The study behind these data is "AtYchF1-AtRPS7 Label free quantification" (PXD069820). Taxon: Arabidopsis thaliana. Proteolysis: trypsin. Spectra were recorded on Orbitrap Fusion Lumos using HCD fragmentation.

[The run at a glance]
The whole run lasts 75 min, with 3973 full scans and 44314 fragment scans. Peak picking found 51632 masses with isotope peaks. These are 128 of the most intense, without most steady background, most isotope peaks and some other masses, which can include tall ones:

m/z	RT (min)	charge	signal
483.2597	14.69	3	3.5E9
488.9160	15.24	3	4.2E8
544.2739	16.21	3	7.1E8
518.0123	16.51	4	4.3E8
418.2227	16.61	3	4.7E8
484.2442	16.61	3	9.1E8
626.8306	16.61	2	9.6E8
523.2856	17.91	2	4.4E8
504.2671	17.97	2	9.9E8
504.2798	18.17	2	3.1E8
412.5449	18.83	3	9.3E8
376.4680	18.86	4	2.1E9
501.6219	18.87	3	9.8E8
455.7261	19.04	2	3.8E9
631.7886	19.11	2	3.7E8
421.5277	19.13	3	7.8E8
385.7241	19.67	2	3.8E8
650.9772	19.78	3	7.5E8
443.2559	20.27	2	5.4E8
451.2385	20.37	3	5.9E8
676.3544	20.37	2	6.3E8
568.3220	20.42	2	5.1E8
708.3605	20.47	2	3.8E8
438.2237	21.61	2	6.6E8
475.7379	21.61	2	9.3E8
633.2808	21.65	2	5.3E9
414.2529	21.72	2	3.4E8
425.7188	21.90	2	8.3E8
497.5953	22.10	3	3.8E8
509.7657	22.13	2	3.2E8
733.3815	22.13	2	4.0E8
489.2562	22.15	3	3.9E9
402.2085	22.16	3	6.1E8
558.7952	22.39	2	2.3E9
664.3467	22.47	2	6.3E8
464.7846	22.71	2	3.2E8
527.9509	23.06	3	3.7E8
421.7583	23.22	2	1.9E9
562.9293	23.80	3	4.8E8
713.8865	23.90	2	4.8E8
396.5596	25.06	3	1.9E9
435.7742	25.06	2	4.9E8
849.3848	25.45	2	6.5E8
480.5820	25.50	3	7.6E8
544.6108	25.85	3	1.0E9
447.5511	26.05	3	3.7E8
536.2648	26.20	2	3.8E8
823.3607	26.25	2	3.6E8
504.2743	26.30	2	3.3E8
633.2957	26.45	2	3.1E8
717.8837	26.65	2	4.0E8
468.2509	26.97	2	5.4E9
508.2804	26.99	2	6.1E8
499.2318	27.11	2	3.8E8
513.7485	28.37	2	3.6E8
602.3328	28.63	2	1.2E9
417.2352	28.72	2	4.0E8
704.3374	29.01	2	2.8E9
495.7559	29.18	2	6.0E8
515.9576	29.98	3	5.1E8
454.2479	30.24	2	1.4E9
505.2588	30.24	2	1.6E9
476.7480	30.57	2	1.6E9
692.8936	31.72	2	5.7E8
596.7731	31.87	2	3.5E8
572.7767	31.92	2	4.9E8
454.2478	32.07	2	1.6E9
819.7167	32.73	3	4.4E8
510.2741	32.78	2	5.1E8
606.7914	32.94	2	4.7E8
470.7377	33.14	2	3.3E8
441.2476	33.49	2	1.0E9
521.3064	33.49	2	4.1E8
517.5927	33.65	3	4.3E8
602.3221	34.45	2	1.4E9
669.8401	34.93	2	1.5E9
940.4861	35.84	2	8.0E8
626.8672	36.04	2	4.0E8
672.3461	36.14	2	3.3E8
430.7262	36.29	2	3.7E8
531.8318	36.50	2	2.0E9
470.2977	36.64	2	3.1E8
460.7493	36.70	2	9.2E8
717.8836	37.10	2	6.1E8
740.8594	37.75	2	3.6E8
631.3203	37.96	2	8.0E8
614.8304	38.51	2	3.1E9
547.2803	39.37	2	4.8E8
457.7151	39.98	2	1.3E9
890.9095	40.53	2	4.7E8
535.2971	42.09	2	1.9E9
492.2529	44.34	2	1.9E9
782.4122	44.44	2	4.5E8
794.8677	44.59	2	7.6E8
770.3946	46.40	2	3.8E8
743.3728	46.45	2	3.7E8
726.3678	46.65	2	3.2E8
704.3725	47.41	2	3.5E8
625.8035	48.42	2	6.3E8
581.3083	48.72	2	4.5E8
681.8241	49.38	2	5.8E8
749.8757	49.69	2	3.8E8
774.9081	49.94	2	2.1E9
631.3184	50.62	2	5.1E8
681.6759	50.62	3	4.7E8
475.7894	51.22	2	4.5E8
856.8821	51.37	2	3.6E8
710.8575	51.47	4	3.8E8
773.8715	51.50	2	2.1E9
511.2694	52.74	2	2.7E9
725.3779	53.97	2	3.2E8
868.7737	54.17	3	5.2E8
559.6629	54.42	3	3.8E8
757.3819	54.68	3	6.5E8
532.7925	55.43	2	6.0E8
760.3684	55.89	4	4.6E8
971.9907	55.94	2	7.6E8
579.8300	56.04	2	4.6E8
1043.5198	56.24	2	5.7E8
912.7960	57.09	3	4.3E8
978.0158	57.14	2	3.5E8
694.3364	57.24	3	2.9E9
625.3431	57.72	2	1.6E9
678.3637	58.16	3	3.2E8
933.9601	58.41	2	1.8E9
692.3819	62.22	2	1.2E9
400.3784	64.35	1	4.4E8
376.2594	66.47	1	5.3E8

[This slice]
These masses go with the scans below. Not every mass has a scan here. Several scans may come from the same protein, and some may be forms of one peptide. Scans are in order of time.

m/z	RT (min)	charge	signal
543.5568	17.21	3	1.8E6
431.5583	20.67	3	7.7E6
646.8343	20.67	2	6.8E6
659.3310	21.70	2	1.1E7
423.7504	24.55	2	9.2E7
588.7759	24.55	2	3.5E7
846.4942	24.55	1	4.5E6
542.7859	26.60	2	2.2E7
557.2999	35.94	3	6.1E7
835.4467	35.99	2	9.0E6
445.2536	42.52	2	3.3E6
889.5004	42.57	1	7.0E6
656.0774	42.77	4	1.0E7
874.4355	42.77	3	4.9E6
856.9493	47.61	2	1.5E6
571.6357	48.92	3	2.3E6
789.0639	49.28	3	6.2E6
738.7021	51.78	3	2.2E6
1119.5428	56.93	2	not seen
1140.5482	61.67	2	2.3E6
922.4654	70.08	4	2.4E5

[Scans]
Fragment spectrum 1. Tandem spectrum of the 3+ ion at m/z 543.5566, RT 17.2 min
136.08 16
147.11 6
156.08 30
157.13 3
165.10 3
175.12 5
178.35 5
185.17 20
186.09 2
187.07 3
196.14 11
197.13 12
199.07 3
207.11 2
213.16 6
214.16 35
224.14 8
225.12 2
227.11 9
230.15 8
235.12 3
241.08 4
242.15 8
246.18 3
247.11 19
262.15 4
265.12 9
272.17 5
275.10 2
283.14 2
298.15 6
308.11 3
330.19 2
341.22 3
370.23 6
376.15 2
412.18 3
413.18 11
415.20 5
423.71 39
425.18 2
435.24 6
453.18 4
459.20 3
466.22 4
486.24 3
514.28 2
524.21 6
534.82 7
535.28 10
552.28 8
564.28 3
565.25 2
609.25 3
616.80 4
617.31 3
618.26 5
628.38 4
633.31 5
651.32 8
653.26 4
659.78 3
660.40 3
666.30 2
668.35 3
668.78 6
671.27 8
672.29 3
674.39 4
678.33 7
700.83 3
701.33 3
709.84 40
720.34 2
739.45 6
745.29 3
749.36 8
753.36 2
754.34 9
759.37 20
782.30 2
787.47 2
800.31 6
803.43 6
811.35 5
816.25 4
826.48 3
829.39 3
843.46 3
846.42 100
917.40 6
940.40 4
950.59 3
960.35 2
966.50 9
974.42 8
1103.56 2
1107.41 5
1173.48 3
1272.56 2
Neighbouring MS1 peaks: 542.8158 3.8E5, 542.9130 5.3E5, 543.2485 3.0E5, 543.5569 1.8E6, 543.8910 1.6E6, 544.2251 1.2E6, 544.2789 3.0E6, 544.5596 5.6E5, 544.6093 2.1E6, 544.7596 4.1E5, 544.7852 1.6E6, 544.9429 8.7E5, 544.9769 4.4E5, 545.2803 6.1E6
Ion assignments: 136.08: Imm-Y, 156.08: y1+, 227.11: y2+, 265.12: a2+, 275.10: b2-H2O+, 298.15: y3+, 376.15: b3-H2O+, 413.18: y4+, 524.21: y5-H2O+, 609.25: y10-H2O++, 618.26: y10++, 651.32: b5-H2O+, 653.26: y6-H2O+, 659.78: y11-H2O++, 668.78: y11++, 671.27: y6+, 782.30: y7-H2O+, 800.31: y7+, 811.35: b6-H2O+, 940.40: b7-H2O+, 960.35: y8+, 1107.41: y9+
Sequence: EYTKFC[Carbamidomethyl]EEEDAAH
Probability correct: 0.99
Protein: Glycine cleavage system H protein 1, mitochondrial (GDH1, P25855) (or a close relative)
Apparently also in the isolation window: IVGEEHYETAQQVK (3+), giving 147.11: y1+, 213.16: b2+, 246.18: y2+, 674.39: y6+, 803.43: y7+, 966.50: y8+, 1103.56: y9+

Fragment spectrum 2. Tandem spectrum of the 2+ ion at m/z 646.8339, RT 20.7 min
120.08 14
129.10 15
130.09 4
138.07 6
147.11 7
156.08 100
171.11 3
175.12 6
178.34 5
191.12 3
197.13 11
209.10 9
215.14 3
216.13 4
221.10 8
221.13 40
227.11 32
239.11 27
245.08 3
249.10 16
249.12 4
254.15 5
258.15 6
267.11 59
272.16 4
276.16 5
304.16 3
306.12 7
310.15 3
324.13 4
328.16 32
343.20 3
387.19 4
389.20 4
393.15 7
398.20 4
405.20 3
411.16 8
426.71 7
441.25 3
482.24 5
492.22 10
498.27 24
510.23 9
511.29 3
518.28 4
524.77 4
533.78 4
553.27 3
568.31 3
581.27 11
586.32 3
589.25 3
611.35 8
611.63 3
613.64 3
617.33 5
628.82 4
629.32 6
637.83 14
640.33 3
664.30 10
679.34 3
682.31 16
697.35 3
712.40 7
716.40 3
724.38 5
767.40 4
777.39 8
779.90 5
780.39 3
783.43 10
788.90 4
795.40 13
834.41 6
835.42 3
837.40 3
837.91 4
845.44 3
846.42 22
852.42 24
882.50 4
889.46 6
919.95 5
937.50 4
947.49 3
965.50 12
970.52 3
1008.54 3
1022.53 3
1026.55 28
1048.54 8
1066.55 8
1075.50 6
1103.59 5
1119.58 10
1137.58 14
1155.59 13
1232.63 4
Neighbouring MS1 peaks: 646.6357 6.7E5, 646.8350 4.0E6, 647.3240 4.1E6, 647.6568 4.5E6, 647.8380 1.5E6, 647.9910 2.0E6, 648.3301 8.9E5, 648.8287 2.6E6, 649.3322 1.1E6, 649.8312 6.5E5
Ion assignments: 138.07: y1-H2O+, 156.08: y1+, 171.11: VA internal, 197.13: TI-H2O internal, 209.10: y2-H2O+, 215.14: TI internal, 227.11: y2+, 239.11: a2+, 249.10: b2-H2O+, 254.15: VAT-H2O internal, 258.15: SVA internal, 267.11: b2+, 272.16: VAT internal, 306.12: b3-H2O+, 310.15: y3-H2O+, 324.13: b3+, 328.16: y3+, 343.20: ATIG internal, 389.20: b8-H2O++, 393.15: b4-H2O+, 398.20: b8++, 411.16: b4+, 426.71: b9++, 441.25: y4+, 482.24: a5+, 492.22: b5-H2O+, 498.27: y5+, 510.23: b5+, 524.77: b11-H2O++, 533.78: b11++, 553.27: a6+, 581.27: b6+, 611.35: y6+, 637.83: precursor-H2O++, 664.30: b7-H2O+, 682.31: b7+, 712.40: y7+, 767.40: a8+, 777.39: b8-H2O+, 783.43: y8+, 795.40: b8+, 834.41: b9-H2O+, 852.42: b9+, 882.50: y9+, 947.49: b10-H2O+, 965.50: b10+, 1008.54: y11-H2O+, 1026.55: y11+, 1048.54: b11-H2O+, 1066.55: b11+, 1119.58: b12-H2O+, 1137.58: b12+, 1155.59: y12+
Sequence: HEGSVATIGITAH
Probability correct: 0.99
Protein: Glycine cleavage system H protein 1, mitochondrial (GDH1, P25855)

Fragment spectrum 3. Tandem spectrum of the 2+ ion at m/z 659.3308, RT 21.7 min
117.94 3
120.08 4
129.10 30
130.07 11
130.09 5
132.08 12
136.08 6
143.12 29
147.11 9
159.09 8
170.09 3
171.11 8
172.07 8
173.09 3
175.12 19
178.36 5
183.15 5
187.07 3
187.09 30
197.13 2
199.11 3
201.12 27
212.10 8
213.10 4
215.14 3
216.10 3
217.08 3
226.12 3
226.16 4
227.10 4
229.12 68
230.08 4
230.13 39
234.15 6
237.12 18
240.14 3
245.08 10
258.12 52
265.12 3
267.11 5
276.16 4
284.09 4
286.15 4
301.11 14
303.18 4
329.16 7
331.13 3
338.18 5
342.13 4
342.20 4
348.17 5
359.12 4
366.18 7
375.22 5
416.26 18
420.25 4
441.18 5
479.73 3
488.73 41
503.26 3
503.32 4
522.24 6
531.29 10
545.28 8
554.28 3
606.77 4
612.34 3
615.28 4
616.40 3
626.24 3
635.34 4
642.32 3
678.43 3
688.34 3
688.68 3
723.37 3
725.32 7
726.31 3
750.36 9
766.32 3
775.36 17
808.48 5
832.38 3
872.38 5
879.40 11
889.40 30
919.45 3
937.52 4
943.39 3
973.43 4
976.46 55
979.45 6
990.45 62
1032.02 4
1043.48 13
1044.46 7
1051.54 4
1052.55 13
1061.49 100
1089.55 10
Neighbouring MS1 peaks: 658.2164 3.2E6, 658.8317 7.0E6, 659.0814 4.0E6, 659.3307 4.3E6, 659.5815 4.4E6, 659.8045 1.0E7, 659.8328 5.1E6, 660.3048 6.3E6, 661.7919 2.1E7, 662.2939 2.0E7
Ion assignments: 129.10: y1-H2O+, 130.09: y1-NH3+, 147.11: y1+, 201.12: a2+, 229.12: b2+, 234.15: y2+, 331.13: DNT internal, 342.13: PED internal, 342.20: b3+, 359.12: EDN internal, 420.25: y4+, 479.73: y9-H2O++, 488.73: y9++, 545.28: y10++, 635.34: y6+, 750.36: y7+, 879.40: y8+, 976.46: y9+, 1089.55: y10+
Sequence: VELPEDNTSVSK
Probability correct: 0.99
Protein: Glycine cleavage system H protein 1, mitochondrial (GDH1, P25855)

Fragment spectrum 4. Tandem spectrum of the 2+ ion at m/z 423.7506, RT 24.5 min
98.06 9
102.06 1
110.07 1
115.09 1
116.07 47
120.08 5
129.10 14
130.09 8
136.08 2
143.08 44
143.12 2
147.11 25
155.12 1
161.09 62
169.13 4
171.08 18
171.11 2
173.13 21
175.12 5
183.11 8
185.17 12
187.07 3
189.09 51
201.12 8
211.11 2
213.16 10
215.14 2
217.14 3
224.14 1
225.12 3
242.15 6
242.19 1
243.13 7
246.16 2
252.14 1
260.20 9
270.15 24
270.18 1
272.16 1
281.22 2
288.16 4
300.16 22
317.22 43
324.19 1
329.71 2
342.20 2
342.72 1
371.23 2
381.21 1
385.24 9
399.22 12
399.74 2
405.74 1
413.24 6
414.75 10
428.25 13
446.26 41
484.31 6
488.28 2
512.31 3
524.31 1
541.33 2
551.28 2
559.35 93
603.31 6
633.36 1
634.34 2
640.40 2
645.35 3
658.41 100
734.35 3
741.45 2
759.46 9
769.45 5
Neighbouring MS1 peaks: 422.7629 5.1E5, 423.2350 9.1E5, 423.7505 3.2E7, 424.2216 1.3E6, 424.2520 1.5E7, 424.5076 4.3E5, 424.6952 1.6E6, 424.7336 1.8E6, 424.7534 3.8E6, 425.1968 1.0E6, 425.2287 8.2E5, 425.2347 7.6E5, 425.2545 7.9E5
Ion assignments: 102.06: Imm-E, 129.10: y1-H2O+, 130.09: y1-NH3+, 143.12: GL-CO internal, 147.11: y1+, 161.09: a2+, 171.08: b2-H2O+, 171.11: GL internal, 173.13: TV-CO internal, 183.11: TV-H2O internal, 185.17: VL-CO internal, 187.07: EG internal, 189.09: b2+, 201.12: TV internal, 213.16: VL internal, 215.14: LE-CO internal, 225.12: LE-H2O internal, 242.19: y2-H2O+, 243.13: LE internal, 260.20: y2+, 270.15: b3-H2O+, 288.16: b3+, 300.16: LEG internal, 317.22: y3+, 324.19: VLE-H2O internal, 329.71: y6++, 342.20: VLE internal, 371.23: y7-H2O++, 399.22: VLEG internal, 413.24: LEGL internal, 414.75: precursor-H2O++, 428.25: y4-H2O+, 446.26: y4+, 541.33: y5-H2O+, 559.35: y5+, 640.40: y6-H2O+, 658.41: y6+, 741.45: y7-H2O+, 759.46: y7+
Sequence: STVLEGLK
Probability correct: 0.99
Protein: Glycine cleavage system H protein 1, mitochondrial (GDH1, P25855)

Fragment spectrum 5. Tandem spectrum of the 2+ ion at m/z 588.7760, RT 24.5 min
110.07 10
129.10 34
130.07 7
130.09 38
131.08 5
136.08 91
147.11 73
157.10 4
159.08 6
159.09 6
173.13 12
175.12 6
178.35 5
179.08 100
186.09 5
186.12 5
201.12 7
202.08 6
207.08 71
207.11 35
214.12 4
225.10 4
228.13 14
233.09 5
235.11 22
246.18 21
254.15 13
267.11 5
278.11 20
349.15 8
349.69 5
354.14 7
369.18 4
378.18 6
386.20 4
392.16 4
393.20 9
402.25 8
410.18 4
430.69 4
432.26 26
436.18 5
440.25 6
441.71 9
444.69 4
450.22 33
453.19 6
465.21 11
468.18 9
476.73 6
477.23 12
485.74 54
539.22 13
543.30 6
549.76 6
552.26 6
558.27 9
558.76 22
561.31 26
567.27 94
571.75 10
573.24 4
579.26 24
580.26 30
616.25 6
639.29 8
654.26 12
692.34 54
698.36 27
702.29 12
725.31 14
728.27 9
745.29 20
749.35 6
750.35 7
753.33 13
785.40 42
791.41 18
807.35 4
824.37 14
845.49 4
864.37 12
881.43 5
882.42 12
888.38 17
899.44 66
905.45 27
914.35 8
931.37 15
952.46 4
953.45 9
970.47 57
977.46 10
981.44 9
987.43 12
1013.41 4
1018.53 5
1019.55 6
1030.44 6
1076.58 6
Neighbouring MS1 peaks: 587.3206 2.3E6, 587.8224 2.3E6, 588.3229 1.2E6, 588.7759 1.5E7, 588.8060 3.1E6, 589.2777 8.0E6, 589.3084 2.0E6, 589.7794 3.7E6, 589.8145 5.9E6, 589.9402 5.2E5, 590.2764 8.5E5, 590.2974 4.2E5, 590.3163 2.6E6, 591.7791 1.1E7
Ion assignments: 110.07: Imm-H, 129.10: y1-H2O+, 130.09: y1-NH3+, 136.08: Imm-Y, 147.11: y1+, 159.09: Imm-W, 179.08: a1+, 186.09: AN internal, 202.08: NS internal, 207.08: b1+, 225.10: SH internal, 246.18: y2+, 267.11: HE internal, 278.11: b2+, 349.69: y5++, 354.14: SHE internal, 392.16: b3+, 393.20: y6++, 410.18: ANSH internal, 432.26: y3+, 441.71: y7-NH3++, 450.22: y7++, 453.19: HEW internal, 468.18: NSHE internal, 476.73: y8-H2O++, 477.23: y8-NH3++, 485.74: y8++, 543.30: y4-H2O+, 552.26: HEWV internal, 561.31: y4+, 580.26: precursor-NH3++, 616.25: b5+, 698.36: y5+, 728.27: b6-NH3+, 745.29: b6+, 785.40: y6+, 881.43: y7-H2O+, 882.42: y7-NH3+, 899.44: y7+, 914.35: b7-NH3+, 931.37: b7+, 952.46: y8-H2O+, 953.45: y8-NH3+, 970.47: y8+, 1013.41: b8-NH3+, 1030.44: b8+
Sequence: [Carbamyl]-YANSHEWVK
Probability correct: 0.85
Not ruled out: anything else (confidence 0.15)
Protein: Glycine cleavage system H protein 1, mitochondrial (GDH1, P25855) (or a close relative)

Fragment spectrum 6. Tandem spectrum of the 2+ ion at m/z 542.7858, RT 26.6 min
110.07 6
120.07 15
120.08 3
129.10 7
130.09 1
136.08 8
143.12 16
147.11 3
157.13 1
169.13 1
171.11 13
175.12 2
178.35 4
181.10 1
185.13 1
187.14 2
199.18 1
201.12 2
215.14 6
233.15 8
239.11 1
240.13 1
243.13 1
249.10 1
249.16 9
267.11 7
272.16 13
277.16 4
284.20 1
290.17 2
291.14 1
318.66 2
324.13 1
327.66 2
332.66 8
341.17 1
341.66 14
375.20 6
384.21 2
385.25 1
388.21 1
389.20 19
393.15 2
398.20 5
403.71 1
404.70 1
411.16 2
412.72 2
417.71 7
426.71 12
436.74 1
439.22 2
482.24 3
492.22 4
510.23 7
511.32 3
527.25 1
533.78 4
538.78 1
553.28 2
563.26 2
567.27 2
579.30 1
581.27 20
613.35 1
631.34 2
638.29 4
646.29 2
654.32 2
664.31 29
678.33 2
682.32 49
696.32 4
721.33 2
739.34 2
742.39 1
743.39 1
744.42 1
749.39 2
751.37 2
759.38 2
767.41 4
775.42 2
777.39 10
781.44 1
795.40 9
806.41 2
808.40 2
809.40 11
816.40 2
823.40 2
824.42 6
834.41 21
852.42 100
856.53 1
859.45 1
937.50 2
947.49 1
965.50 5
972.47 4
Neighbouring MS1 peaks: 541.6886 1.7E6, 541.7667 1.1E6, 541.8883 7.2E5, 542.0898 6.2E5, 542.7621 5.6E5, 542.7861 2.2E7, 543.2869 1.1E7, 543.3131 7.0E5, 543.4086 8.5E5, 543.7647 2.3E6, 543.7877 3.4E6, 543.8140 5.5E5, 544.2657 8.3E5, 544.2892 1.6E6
Compared with scan 2, the neutral mass is about 208.10 Da lighter. Shared peaks include scan 2's b5+, b6+, b7+, b8+, b8++, b9+, b9++ and b10+. Shifted by that mass: scan 2's y3+ to 120.07 (y1+ here), y4+ to 233.15 (y2+ here), y5+ to 290.17 (y3+ here).
Ion assignments: 110.07: Imm-H, 120.07: y1+, 143.12: VA-CO internal, 171.11: VA internal, 215.14: y2-H2O+, 233.15: y2+, 239.11: a2+, 249.10: b2-H2O+, 267.11: b2+, 272.16: y3-H2O+, 284.20: IGI internal, 290.17: y3+, 291.14: b6++, 324.13: b3+, 332.66: b7-H2O++, 341.66: b7++, 385.25: y4-H2O+, 389.20: b8-H2O++, 393.15: b4-H2O+, 398.20: b8++, 411.16: b4+, 417.71: b9-H2O++, 426.71: b9++, 482.24: a5+, 492.22: b5-H2O+, 510.23: b5+, 533.78: precursor-H2O++, 553.28: a6+, 563.26: b6-H2O+, 581.27: b6+, 654.32: a7+, 664.31: b7-H2O+, 682.32: b7+, 767.41: a8+, 777.39: b8-H2O+, 795.40: b8+, 824.42: a9+, 834.41: b9-H2O+, 852.42: b9+, 965.50: b10+
Sequence: HEGSVATIGIT
Probability correct: 0.99
Protein: Glycine cleavage system H protein 1, mitochondrial (GDH1, P25855) (or a close relative)

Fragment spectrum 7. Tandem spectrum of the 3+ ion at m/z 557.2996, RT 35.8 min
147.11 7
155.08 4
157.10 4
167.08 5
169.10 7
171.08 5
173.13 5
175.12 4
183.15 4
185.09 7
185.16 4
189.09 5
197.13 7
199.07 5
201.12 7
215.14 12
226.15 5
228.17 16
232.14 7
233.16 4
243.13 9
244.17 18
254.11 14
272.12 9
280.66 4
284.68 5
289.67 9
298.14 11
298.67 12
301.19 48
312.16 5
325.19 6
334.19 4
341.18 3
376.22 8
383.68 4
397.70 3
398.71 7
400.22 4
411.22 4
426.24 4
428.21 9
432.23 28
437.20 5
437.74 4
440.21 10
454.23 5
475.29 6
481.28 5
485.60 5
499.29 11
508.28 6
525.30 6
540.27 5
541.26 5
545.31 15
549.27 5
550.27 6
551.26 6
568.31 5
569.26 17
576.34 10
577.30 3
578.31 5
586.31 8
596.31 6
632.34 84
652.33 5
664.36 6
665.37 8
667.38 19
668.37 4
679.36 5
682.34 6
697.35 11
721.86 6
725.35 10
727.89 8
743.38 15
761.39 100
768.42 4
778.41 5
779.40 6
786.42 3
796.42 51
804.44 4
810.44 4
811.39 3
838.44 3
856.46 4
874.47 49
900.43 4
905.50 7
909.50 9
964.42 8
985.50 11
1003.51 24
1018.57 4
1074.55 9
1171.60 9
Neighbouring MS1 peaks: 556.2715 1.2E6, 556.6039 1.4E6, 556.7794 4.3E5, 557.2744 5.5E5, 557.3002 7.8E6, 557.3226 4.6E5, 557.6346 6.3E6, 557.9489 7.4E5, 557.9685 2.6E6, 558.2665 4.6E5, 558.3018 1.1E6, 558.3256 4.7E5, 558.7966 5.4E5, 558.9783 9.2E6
Ion assignments: 147.11: y1+, 155.08: GP internal, 157.10: PS-CO internal, 167.08: PS-H2O internal, 169.10: PA internal, 173.13: SL-CO internal, 185.09: PS internal, 201.12: SL internal, 215.14: EL-CO internal, 226.15: y2-H2O+, 228.17: b2+, 243.13: EL internal, 244.17: y2+, 254.11: PSS-H2O internal, 272.12: PSS internal, 289.67: b6-H2O++, 298.14: PAE internal, 298.67: b6++, 301.19: y3+, 325.19: b7-H2O++, 334.19: b7++, 398.71: b8++, 400.22: KPSS internal, 411.22: PAEL internal, 432.23: y4+, 437.74: y8++, 440.21: PSSPA internal, 481.28: b5-H2O+, 499.29: b5+, 545.31: y5+, 569.26: PSSPAE internal, 577.30: y11-H2O++, 586.31: y11++, 632.34: y6+, 667.38: b7+, 721.86: y14++, 743.38: y7-H2O+, 761.39: y7+, 768.42: a8+, 778.41: b8-H2O+, 779.40: b8-NH3+, 796.42: b8+, 856.46: y8-H2O+, 874.47: y8+, 909.50: b9+, 985.50: y9-H2O+, 1003.51: y9+, 1074.55: y10+, 1171.60: y11+
Sequence: VKPSSPAELESLMGPK
Probability correct: 0.99
Protein: Glycine cleavage system H protein 1, mitochondrial (GDH1, P25855)

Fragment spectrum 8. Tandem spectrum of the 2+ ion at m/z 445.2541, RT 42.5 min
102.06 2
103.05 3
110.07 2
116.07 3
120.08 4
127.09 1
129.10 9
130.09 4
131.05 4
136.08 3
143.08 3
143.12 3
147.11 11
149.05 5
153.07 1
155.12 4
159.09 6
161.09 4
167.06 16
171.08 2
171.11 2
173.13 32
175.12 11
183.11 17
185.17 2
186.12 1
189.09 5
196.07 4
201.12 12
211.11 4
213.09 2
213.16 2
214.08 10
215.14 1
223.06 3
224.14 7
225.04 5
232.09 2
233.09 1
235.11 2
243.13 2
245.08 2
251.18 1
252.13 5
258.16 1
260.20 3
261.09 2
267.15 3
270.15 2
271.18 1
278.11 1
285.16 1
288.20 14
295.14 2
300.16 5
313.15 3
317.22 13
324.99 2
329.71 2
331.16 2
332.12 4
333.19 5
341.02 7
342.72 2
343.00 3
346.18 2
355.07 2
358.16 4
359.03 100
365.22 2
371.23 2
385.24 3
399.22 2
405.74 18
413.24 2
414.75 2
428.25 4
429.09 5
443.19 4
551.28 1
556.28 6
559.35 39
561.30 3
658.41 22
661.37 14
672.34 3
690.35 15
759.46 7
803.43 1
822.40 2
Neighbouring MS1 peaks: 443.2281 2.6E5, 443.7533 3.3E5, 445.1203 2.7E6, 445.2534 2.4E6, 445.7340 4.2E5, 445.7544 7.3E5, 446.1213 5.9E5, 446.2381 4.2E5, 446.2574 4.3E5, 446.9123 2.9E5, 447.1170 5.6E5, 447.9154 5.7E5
Compared with scan 4, this peptide measures about 43.01 Da heavier. The peaks in common include that scan's y1+, y2+, y3+, y5+, y6+, y6++ and y7+. Shifted by that mass: scan 4's b2+ to 232.09, b3+ to 331.16.
Ion assignments: 102.06: Imm-E, 103.05: a1+, 129.10: y1-H2O+, 130.09: y1-NH3+, 131.05: b1+, 147.11: y1+, 214.08: b2-H2O+, 232.09: b2+, 260.20: y2+, 300.16: LEG internal, 313.15: b3-H2O+, 317.22: y3+, 329.71: y6++, 331.16: b3+, 371.23: y7-H2O++, 399.22: VLEG internal, 413.24: LEGL internal, 428.25: y4-H2O+, 559.35: y5+, 658.41: y6+, 759.46: y7+
Sequence: [Carbamyl]-STVLEGLK
Probability correct: 0.85
Not ruled out: anything else (confidence 0.15)
Protein: Glycine cleavage system H protein 1, mitochondrial (GDH1, P25855)

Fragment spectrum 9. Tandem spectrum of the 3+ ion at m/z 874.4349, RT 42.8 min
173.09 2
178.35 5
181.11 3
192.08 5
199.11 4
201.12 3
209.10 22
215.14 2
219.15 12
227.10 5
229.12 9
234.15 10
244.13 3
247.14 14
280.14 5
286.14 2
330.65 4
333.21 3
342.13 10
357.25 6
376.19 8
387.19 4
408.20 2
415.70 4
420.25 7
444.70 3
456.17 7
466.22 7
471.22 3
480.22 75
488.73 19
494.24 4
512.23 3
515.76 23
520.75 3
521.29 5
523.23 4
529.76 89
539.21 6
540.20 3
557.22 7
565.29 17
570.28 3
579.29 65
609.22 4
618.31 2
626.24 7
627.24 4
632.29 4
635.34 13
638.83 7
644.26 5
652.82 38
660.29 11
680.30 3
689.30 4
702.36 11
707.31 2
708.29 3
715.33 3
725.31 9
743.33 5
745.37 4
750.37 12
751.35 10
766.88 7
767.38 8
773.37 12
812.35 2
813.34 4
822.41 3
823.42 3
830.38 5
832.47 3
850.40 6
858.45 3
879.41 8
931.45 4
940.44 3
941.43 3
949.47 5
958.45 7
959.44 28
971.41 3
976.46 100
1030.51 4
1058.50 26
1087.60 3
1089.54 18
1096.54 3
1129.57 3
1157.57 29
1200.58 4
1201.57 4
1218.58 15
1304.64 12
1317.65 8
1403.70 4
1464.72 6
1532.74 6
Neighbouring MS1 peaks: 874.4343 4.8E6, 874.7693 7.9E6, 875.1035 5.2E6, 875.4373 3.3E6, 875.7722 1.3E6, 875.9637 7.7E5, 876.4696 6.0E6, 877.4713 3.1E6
Relative to scan 3, the neutral mass is about 1303.64 Da heavier. The peaks in common include that scan's y2+, y4+, y6+, y7+, y8+, y9+, y9++ and y10+. Moved by the same mass: scan 3's b2+ to 1532.74 (b14+ here).
Ion assignments: 181.11: a2+, 199.11: PE-CO internal, 201.12: EV-CO internal, 209.10: b2+, 219.15: VF-CO internal, 227.10: PE internal, 229.12: EV internal, 234.15: y2+, 247.14: VF internal, 280.14: b3+, 286.14: GEV internal, 330.65: b6++, 333.21: y3+, 342.13: PED internal, 376.19: FVE internal, 387.19: b7++, 408.20: b4+, 415.70: b8++, 420.25: y4+, 456.17: PEDN internal, 471.22: b9-H2O++, 480.22: b9++, 488.73: y9++, 494.24: QDHL internal, 520.75: b10-H2O++, 521.29: y5+, 523.23: b5+, 529.76: b10++, 557.22: PEDNT internal, 570.28: b11-H2O++, 579.29: b11++, 618.31: y6-NH3+, 632.29: a6+, 635.34: y6+, 644.26: PEDNTS internal, 652.82: b12++, 660.29: b6+, 702.36: b13++, 745.37: a7+, 750.37: y7+, 766.88: b14++, 767.38: b14++ 13C, 773.37: b7+, 823.42: b15++, 830.38: b8+, 879.41: y8+, 931.45: a9+, 941.43: b9-H2O+, 958.45: y9-H2O+, 959.44: b9+, 976.46: y9+, 1030.51: a10+, 1058.50: b10+, 1089.54: y10+, 1157.57: b11+, 1200.58: y11-H2O+, 1218.58: y11+, 1304.64: b12+, 1317.65: y12+, 1403.70: b13+, 1464.72: y13+, 1532.74: b14+
Sequence: AHAQDHLGEVVFVELPEDNTSVSK
Probability correct: 0.99
Protein: Glycine cleavage system H protein 1, mitochondrial (GDH1, P25855)

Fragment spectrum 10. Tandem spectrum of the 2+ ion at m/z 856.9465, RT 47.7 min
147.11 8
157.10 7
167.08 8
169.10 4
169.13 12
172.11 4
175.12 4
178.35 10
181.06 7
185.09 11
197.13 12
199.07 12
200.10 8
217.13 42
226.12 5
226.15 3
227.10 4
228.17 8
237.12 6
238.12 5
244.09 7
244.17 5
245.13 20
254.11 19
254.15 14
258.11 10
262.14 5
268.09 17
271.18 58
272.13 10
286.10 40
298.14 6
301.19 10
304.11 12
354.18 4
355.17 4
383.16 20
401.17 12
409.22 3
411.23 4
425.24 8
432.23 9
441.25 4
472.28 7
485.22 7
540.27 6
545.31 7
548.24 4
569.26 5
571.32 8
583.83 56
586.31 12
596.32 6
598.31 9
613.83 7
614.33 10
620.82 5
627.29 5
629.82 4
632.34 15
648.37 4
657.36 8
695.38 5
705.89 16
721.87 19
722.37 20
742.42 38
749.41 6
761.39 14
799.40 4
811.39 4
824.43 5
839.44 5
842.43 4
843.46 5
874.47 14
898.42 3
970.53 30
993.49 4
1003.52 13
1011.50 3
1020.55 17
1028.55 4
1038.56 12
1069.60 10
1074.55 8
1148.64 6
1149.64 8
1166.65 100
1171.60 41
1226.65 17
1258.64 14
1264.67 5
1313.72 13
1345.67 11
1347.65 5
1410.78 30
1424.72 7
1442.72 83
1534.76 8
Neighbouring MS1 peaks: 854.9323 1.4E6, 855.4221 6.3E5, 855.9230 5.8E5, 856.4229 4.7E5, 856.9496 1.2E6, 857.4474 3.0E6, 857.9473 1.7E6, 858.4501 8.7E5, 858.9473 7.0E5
Relative to scan 7, the neutral mass is about 43.00 Da heavier. The peaks in common include scan 7's y6+, y7+, y8+, y9+, y10+, y11+, y11++ and y14++. Moved by the same mass: that scan's b2+ to 271.18.
Ion assignments: 147.11: y1+, 226.15: y2-H2O+, 244.17: y2+, 254.11: PSS-H2O internal, 254.15: b2-NH3+, 271.18: b2+, 272.13: PSS internal, 298.14: PAE internal, 301.19: y3+, 411.23: PAEL internal, 432.23: y4+, 540.27: PAELE internal, 545.31: y5+, 569.26: PSSPAE internal, 586.31: y11++, 614.33: y6-H2O+, 620.82: y12-H2O++, 629.82: y12++, 632.34: y6+, 721.87: y14++, 722.37: y14++ 13C, 761.39: y7+, 874.47: y8+, 1003.52: y9+, 1074.55: y10+, 1171.60: y11+, 1258.64: y12+, 1345.67: y13+, 1424.72: y14-H2O+, 1442.72: y14+
Sequence: VK[Carbamyl]PSSPAELESLMGPK
Probability correct: 0.90
Protein: Glycine cleavage system H protein 1, mitochondrial (GDH1, P25855)

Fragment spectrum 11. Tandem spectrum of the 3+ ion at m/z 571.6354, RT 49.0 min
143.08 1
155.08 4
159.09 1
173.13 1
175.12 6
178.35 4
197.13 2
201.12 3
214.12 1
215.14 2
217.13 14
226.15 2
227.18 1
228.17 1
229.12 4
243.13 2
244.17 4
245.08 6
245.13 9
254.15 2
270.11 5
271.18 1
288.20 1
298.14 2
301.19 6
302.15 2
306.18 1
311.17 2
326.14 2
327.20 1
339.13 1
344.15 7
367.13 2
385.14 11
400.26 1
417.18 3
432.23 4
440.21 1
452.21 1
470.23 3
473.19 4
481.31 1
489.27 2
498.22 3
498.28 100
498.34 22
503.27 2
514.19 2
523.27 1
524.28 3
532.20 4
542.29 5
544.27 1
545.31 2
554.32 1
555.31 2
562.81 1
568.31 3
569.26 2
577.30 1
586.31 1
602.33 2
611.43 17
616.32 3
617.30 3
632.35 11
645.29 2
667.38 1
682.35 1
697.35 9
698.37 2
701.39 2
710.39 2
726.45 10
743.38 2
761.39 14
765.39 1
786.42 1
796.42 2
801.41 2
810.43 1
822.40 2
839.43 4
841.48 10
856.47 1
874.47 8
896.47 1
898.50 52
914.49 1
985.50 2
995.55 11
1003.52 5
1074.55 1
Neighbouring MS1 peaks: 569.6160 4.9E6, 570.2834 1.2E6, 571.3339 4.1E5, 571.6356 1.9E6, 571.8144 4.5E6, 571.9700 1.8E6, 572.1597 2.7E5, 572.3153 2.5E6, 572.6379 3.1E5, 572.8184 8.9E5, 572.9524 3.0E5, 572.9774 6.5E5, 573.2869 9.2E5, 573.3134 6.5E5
Same neutral mass as scan 10, at another charge. A modification may sit on another residue here, which would move the fragments between the two sites. Recurring here: scan 10's y4+, y5+, y6+, y7+, y8+, y9+, y10+ and y11++.
Ion assignments: 143.08: b1+, 226.15: y2-H2O+, 244.17: y2+, 254.15: b2-NH3+, 271.18: b2+, 301.19: y3+, 311.17: b6-H2O++, 432.23: y4+, 524.28: b5-H2O+, 542.29: b5+, 545.31: y5+, 577.30: y11-H2O++, 586.31: y11++, 632.35: y6+, 710.39: b7+, 743.38: y7-H2O+, 761.39: y7+, 822.40: b8-NH3+, 839.43: b8+, 856.47: y8-H2O+, 874.47: y8+, 985.50: y9-H2O+, 1003.52: y9+, 1074.55: y10+
Sequence: [Carbamyl]-VKPSSPAELESLMGPK
Probability correct: 0.80
Not ruled out: VK[Carbamyl]PSSPAELESLMGPK (confidence 0.05)
These differ only in where the modification sits.
Protein: Glycine cleavage system H protein 1, mitochondrial (GDH1, P25855)

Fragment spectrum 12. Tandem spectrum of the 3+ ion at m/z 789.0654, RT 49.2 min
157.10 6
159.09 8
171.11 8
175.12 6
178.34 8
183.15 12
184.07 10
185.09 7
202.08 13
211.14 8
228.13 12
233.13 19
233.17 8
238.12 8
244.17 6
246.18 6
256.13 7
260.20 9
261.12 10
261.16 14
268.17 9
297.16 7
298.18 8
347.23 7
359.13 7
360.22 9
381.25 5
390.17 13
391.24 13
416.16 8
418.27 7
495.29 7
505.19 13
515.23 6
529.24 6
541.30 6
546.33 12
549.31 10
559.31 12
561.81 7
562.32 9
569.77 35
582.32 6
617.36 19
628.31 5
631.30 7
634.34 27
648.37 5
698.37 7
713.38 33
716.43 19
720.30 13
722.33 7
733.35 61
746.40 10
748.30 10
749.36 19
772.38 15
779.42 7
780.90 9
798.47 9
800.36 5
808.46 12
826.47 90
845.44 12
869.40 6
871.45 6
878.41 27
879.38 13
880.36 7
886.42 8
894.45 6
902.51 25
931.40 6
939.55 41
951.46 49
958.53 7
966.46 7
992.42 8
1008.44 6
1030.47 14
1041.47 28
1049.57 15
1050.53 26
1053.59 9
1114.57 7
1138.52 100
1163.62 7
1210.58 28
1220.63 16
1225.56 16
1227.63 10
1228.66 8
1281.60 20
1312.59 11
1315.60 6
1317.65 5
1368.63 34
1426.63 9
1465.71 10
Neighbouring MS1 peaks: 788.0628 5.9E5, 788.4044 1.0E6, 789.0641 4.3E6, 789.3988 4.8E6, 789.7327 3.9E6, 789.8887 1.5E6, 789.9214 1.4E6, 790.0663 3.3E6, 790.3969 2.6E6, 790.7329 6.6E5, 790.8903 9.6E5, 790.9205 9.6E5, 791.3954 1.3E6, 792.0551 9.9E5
Ion assignments: 159.09: Imm-W, 260.20: y2+, 268.17: PGL internal, 381.25: PGLI internal, 390.17: PYE internal, 391.24: y3+, 495.29: PGLIN internal, 505.19: PYED internal, 541.30: b5-H2O+, 559.31: b5+, 561.81: b11-H2O++, 562.32: b11-H2O++ 13C, 569.77: y9++, 582.32: PGLINS internal, 634.34: y5+, 713.38: b7+, 748.30: PYEDGW internal, 749.36: y6+, 798.47: a8+, 808.46: b8-H2O+, 826.47: b8+, 878.41: y7+, 886.42: b17-NH3++, 939.55: b9+, 1041.47: y8+, 1053.59: b10+, 1138.52: y9+, 1225.56: y10+, 1312.59: y11+, 1426.63: y12+
Sequence: KLTESPGLINSSPYEDGWMIK
Probability correct: 0.99
Protein: Glycine cleavage system H protein 1, mitochondrial (GDH1, P25855) (or a close relative)
Apparently also in the isolation window: LPSAC[Carbamidomethyl]VGDMVMATVK (2+), giving 211.14: b2+, 246.18: y2+, 298.18: b3+, 347.23: y3+, 418.27: y4+, 549.31: y5+, 648.37: y6+, 779.42: y7+, 800.36: b8+, 894.45: y8+, 931.40: b9+, 951.46: y9+, 1030.47: b10+, 1050.53: y10+, 1281.60: y12+, 1368.63: y13+

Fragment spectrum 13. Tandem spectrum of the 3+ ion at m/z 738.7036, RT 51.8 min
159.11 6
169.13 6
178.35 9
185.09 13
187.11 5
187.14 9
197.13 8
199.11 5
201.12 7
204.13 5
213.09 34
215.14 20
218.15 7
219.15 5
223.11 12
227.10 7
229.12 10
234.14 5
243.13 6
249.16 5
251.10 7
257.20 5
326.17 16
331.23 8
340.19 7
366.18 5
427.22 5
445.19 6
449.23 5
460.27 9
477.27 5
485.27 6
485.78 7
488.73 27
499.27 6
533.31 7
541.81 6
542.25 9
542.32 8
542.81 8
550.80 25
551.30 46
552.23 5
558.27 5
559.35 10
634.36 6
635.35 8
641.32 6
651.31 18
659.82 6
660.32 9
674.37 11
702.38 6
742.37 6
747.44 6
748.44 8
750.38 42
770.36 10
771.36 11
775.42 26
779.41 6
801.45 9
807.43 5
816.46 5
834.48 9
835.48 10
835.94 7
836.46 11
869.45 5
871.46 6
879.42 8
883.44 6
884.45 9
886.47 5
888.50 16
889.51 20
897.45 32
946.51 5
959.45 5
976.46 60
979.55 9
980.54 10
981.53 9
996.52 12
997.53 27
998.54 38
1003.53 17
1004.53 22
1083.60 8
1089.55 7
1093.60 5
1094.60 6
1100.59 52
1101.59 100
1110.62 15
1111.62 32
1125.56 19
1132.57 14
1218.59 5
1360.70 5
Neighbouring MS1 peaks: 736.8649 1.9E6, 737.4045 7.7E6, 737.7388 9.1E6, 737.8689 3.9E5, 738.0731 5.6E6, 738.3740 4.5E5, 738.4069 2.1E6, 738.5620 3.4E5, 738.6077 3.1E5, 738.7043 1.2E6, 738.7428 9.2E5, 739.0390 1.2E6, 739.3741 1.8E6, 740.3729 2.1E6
Against scan 9, the neutral mass is about 407.19 Da lighter. The peaks in common include scan 9's y2+, y6+, y8+, y9+, y9++, y10+ and y11+. Moved by the same mass: scan 9's b7+ to 366.18 (b3+ here), b9+ to 552.23 (b5+ here), b10+ to 651.31 (b6+ here), b11+ to 750.38 (b7+ here), b12+ to 897.45 (b8+ here).
Ion assignments: 234.14: y2+, 340.19: ELP internal, 366.18: b3+, 449.23: b8++, 488.73: y9++, 552.23: b5+, 635.35: y6+, 651.31: b6+, 750.38: b7+, 869.45: a8+, 879.42: y8+, 897.45: b8+, 976.46: y9+, 996.52: b9+, 1089.55: y10+, 1125.56: b10+, 1218.59: y11+
Sequence: DHLGEVVFVELPEDNTSVSK
Probability correct: 0.99
Protein: Glycine cleavage system H protein 1, mitochondrial (GDH1, P25855)

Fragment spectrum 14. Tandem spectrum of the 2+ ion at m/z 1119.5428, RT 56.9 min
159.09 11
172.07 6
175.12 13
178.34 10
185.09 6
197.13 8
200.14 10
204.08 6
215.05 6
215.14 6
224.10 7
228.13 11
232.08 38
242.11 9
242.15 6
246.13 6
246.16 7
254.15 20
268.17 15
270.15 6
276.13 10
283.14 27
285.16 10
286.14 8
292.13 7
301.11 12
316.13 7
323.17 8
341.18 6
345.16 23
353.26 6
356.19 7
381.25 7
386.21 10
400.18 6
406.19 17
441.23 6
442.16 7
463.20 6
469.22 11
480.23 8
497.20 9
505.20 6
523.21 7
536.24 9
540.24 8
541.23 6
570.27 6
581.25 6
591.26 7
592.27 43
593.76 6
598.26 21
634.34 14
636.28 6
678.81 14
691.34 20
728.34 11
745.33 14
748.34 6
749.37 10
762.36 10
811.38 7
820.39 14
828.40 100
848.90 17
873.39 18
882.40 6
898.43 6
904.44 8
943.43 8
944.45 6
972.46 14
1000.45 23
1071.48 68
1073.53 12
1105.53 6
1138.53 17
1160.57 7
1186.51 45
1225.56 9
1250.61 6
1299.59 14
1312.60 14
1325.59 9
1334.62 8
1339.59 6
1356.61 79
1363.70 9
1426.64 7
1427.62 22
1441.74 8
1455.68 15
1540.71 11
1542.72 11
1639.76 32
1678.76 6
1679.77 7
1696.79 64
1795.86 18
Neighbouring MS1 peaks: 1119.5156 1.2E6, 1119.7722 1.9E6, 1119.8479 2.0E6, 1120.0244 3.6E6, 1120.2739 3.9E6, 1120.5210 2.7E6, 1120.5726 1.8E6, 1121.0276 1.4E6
Against scan 12, this peptide measures about 127.10 Da lighter. Shared peaks include that scan's y5+, y6+, y9+, y10+ and y11+.
Ion assignments: 159.09: Imm-W, 197.13: b2-H2O+, 215.14: b2+, 634.34: y5+, 749.37: y6+, 904.44: y16++, 1138.53: y9+, 1225.56: y10+, 1312.60: y11+, 1427.62: y12+, 1540.71: y13+
Sequence: LTESPGLIN[Deamidated]SSPYEDGWMIK
Probability correct: 0.90
Protein: Glycine cleavage system H protein 1, mitochondrial (GDH1, P25855) (or a close relative)

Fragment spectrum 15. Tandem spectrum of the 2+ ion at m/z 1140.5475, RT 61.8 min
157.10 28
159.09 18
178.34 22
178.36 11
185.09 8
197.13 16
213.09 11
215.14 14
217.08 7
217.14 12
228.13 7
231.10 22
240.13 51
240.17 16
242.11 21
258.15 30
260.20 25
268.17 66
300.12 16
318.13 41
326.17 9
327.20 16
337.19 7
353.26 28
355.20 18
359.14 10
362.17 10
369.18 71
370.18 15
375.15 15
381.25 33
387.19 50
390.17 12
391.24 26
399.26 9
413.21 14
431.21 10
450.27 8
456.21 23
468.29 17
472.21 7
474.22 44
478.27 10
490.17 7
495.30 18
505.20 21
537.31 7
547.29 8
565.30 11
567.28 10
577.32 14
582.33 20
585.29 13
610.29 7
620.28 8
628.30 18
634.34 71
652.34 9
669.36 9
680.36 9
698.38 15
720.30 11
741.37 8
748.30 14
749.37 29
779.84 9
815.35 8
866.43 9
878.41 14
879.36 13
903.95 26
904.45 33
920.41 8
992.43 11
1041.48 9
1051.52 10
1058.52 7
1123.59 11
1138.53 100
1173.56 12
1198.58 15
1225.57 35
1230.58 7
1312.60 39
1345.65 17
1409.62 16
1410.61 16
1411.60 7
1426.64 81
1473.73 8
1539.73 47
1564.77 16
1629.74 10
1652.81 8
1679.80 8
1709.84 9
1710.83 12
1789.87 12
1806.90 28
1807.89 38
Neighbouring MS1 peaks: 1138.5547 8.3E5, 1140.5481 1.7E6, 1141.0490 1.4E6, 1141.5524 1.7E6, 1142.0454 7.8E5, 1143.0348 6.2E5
Against scan 14, this peptide measures about 42.01 Da heavier. Shared peaks include that scan's y5+, y6+, y9+, y10+ and y11+.
Ion assignments: 157.10: b1+, 159.09: Imm-W, 185.09: SP internal, 213.09: TE-H2O internal, 217.08: ES internal, 228.13: IN internal, 231.10: TE internal, 240.13: b2-H2O+, 242.11: SPG internal, 258.15: b2+, 260.20: y2+, 268.17: PGL internal, 318.13: WM internal, 355.20: SPGL internal, 359.14: DGW internal, 369.18: b3-H2O+, 375.15: GWM internal, 381.25: PGLI internal, 387.19: b3+, 390.17: PYE internal, 391.24: y3+, 431.21: WMI internal, 456.21: b4-H2O+, 474.22: b4+, 495.30: PGLIN internal, 505.20: PYED internal, 577.32: y4+, 582.33: PGLINS internal, 610.29: b6-H2O+, 628.30: b6+, 634.34: y5+, 741.37: b7+, 748.30: PYEDGW internal, 749.37: y6+, 878.41: y7+, 903.95: y16++, 904.45: y16++ 13C, 1041.48: y8+, 1138.53: y9+, 1225.57: y10+, 1312.60: y11+, 1409.62: y12-NH3+, 1410.61: y12-NH3+ 13C, 1426.64: y12+, 1539.73: y13+, 1629.74: b15-NH3+, 1652.81: y14+, 1709.84: y15+, 1789.87: y16-NH3+, 1806.90: y16+, 1807.89: y16+ 13C
Sequence: [Carbamyl]-LTESPGLINSSPYEDGWMIK
Probability correct: 0.90
Protein: Glycine cleavage system H protein 1, mitochondrial (GDH1, P25855) (or a close relative)

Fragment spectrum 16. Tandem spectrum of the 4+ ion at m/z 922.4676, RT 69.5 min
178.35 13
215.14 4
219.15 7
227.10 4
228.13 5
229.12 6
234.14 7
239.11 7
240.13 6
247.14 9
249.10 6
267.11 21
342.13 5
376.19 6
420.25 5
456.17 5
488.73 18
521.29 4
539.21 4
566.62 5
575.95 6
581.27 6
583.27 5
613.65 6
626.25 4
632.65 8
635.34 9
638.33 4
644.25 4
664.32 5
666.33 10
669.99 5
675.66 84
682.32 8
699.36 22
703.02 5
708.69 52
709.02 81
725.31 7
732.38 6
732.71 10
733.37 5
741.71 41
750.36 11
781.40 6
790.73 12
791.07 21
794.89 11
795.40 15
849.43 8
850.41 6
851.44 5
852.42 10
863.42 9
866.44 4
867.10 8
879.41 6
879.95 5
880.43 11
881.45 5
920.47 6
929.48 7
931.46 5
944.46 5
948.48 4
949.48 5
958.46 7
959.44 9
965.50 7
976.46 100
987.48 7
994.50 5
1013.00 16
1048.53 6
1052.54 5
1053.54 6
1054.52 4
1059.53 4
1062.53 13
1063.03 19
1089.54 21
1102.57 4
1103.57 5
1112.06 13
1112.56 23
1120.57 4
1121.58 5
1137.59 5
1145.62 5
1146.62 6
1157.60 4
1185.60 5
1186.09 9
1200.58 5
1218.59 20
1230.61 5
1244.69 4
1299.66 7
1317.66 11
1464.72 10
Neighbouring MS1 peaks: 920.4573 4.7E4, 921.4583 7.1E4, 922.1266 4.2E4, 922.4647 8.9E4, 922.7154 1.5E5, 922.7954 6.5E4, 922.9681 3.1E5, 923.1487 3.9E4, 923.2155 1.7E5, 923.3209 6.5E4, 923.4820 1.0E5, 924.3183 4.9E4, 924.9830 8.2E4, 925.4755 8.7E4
Against scan 9, this peptide measures about 1065.56 Da heavier. Shared peaks include that scan's y7+, y8+, y9+, y9++, y10+, y11+, y12+ and y13+. Shifted by that mass, divided by the ion's charge: that scan's b6++ to 863.42 (b17++ here), b9++ to 1013.00 (b20++ here), b10++ to 1062.53 (b21++ here), b11++ to 1112.06 (b22++ here), b12++ to 1185.60 (b23++ here).
Ion assignments: 215.14: TI internal, 219.15: VF-CO internal, 227.10: PE internal, 229.12: EV internal, 234.14: y2+, 239.11: a2+, 247.14: VF internal, 249.10: b2-H2O+, 267.11: b2+, 342.13: PED internal, 376.19: FVE internal, 420.25: y4+, 456.17: PEDN internal, 488.73: y9++, 521.29: y5+, 575.95: b17+++, 581.27: b6+, 613.65: b18+++, 632.65: b19+++, 635.34: y6+, 644.25: PEDNTS internal, 675.66: b20+++, 682.32: b7+, 708.69: b21+++, 709.02: b21+++ 13C, 741.71: b22+++, 750.36: y7+, 790.73: b23+++, 791.07: b23+++ 13C, 794.89: b16++, 795.40: b8+, 852.42: b9+, 863.42: b17++, 879.41: y8+, 965.50: b10+, 976.46: y9+, 1013.00: b20++, 1062.53: b21++, 1063.03: b21++ 13C, 1089.54: y10+, 1112.06: b22++, 1112.56: b22++ 13C, 1137.59: b12+, 1185.60: b23++, 1186.09: b23++ 13C, 1200.58: y11-H2O+, 1218.59: y11+, 1299.66: b25++, 1317.66: y12+, 1464.72: y13+
Sequence: HEGSVATIGITAHAQDHLGEVVFVELPEDNTSVSK
Probability correct: 0.99
Protein: Glycine cleavage system H protein 1, mitochondrial (GDH1, P25855)

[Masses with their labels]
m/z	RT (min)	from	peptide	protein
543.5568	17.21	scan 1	EYTKFC[Carbamidomethyl]EEEDAAH	GDH1 (or a close relative)
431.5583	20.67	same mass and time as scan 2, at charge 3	HEGSVATIGITAH	GDH1
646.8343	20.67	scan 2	HEGSVATIGITAH	GDH1
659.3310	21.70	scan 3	VELPEDNTSVSK	GDH1
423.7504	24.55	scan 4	STVLEGLK	GDH1
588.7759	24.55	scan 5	[Carbamyl]-YANSHEWVK	GDH1 (or a close relative)
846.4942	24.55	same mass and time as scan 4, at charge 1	STVLEGLK	GDH1
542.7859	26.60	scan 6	HEGSVATIGIT	GDH1 (or a close relative)
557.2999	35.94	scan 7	VKPSSPAELESLMGPK	GDH1
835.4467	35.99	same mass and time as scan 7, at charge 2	VKPSSPAELESLMGPK	GDH1
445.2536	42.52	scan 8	[Carbamyl]-STVLEGLK	GDH1
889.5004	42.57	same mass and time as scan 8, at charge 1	[Carbamyl]-STVLEGLK	GDH1
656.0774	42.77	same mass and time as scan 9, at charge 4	AHAQDHLGEVVFVELPEDNTSVSK	GDH1
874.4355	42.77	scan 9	AHAQDHLGEVVFVELPEDNTSVSK	GDH1
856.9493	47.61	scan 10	VK[Carbamyl]PSSPAELESLMGPK	GDH1
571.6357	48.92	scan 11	[Carbamyl]-VKPSSPAELESLMGPK (site uncertain)	GDH1
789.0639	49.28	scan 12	KLTESPGLINSSPYEDGWMIK	GDH1 (or a close relative)
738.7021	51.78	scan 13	DHLGEVVFVELPEDNTSVSK	GDH1
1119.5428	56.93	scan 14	LTESPGLIN[Deamidated]SSPYEDGWMIK	GDH1 (or a close relative)
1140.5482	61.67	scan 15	[Carbamyl]-LTESPGLINSSPYEDGWMIK	GDH1 (or a close relative)
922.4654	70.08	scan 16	HEGSVATIGITAHAQDHLGEVVFVELPEDNTSVSK	GDH1

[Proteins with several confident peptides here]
- Scans 1, 2, 3, 4, 5, 6, 7, 8, 9, 10, 11, 12, 13, 14, 15 and 16: 12 peptides of Glycine cleavage system H protein 1, mitochondrial (GDH1, P25855). These scans cover residues 35-86 and 116-165 of its 165 residues. 5 of the peptides could also come from a close relative.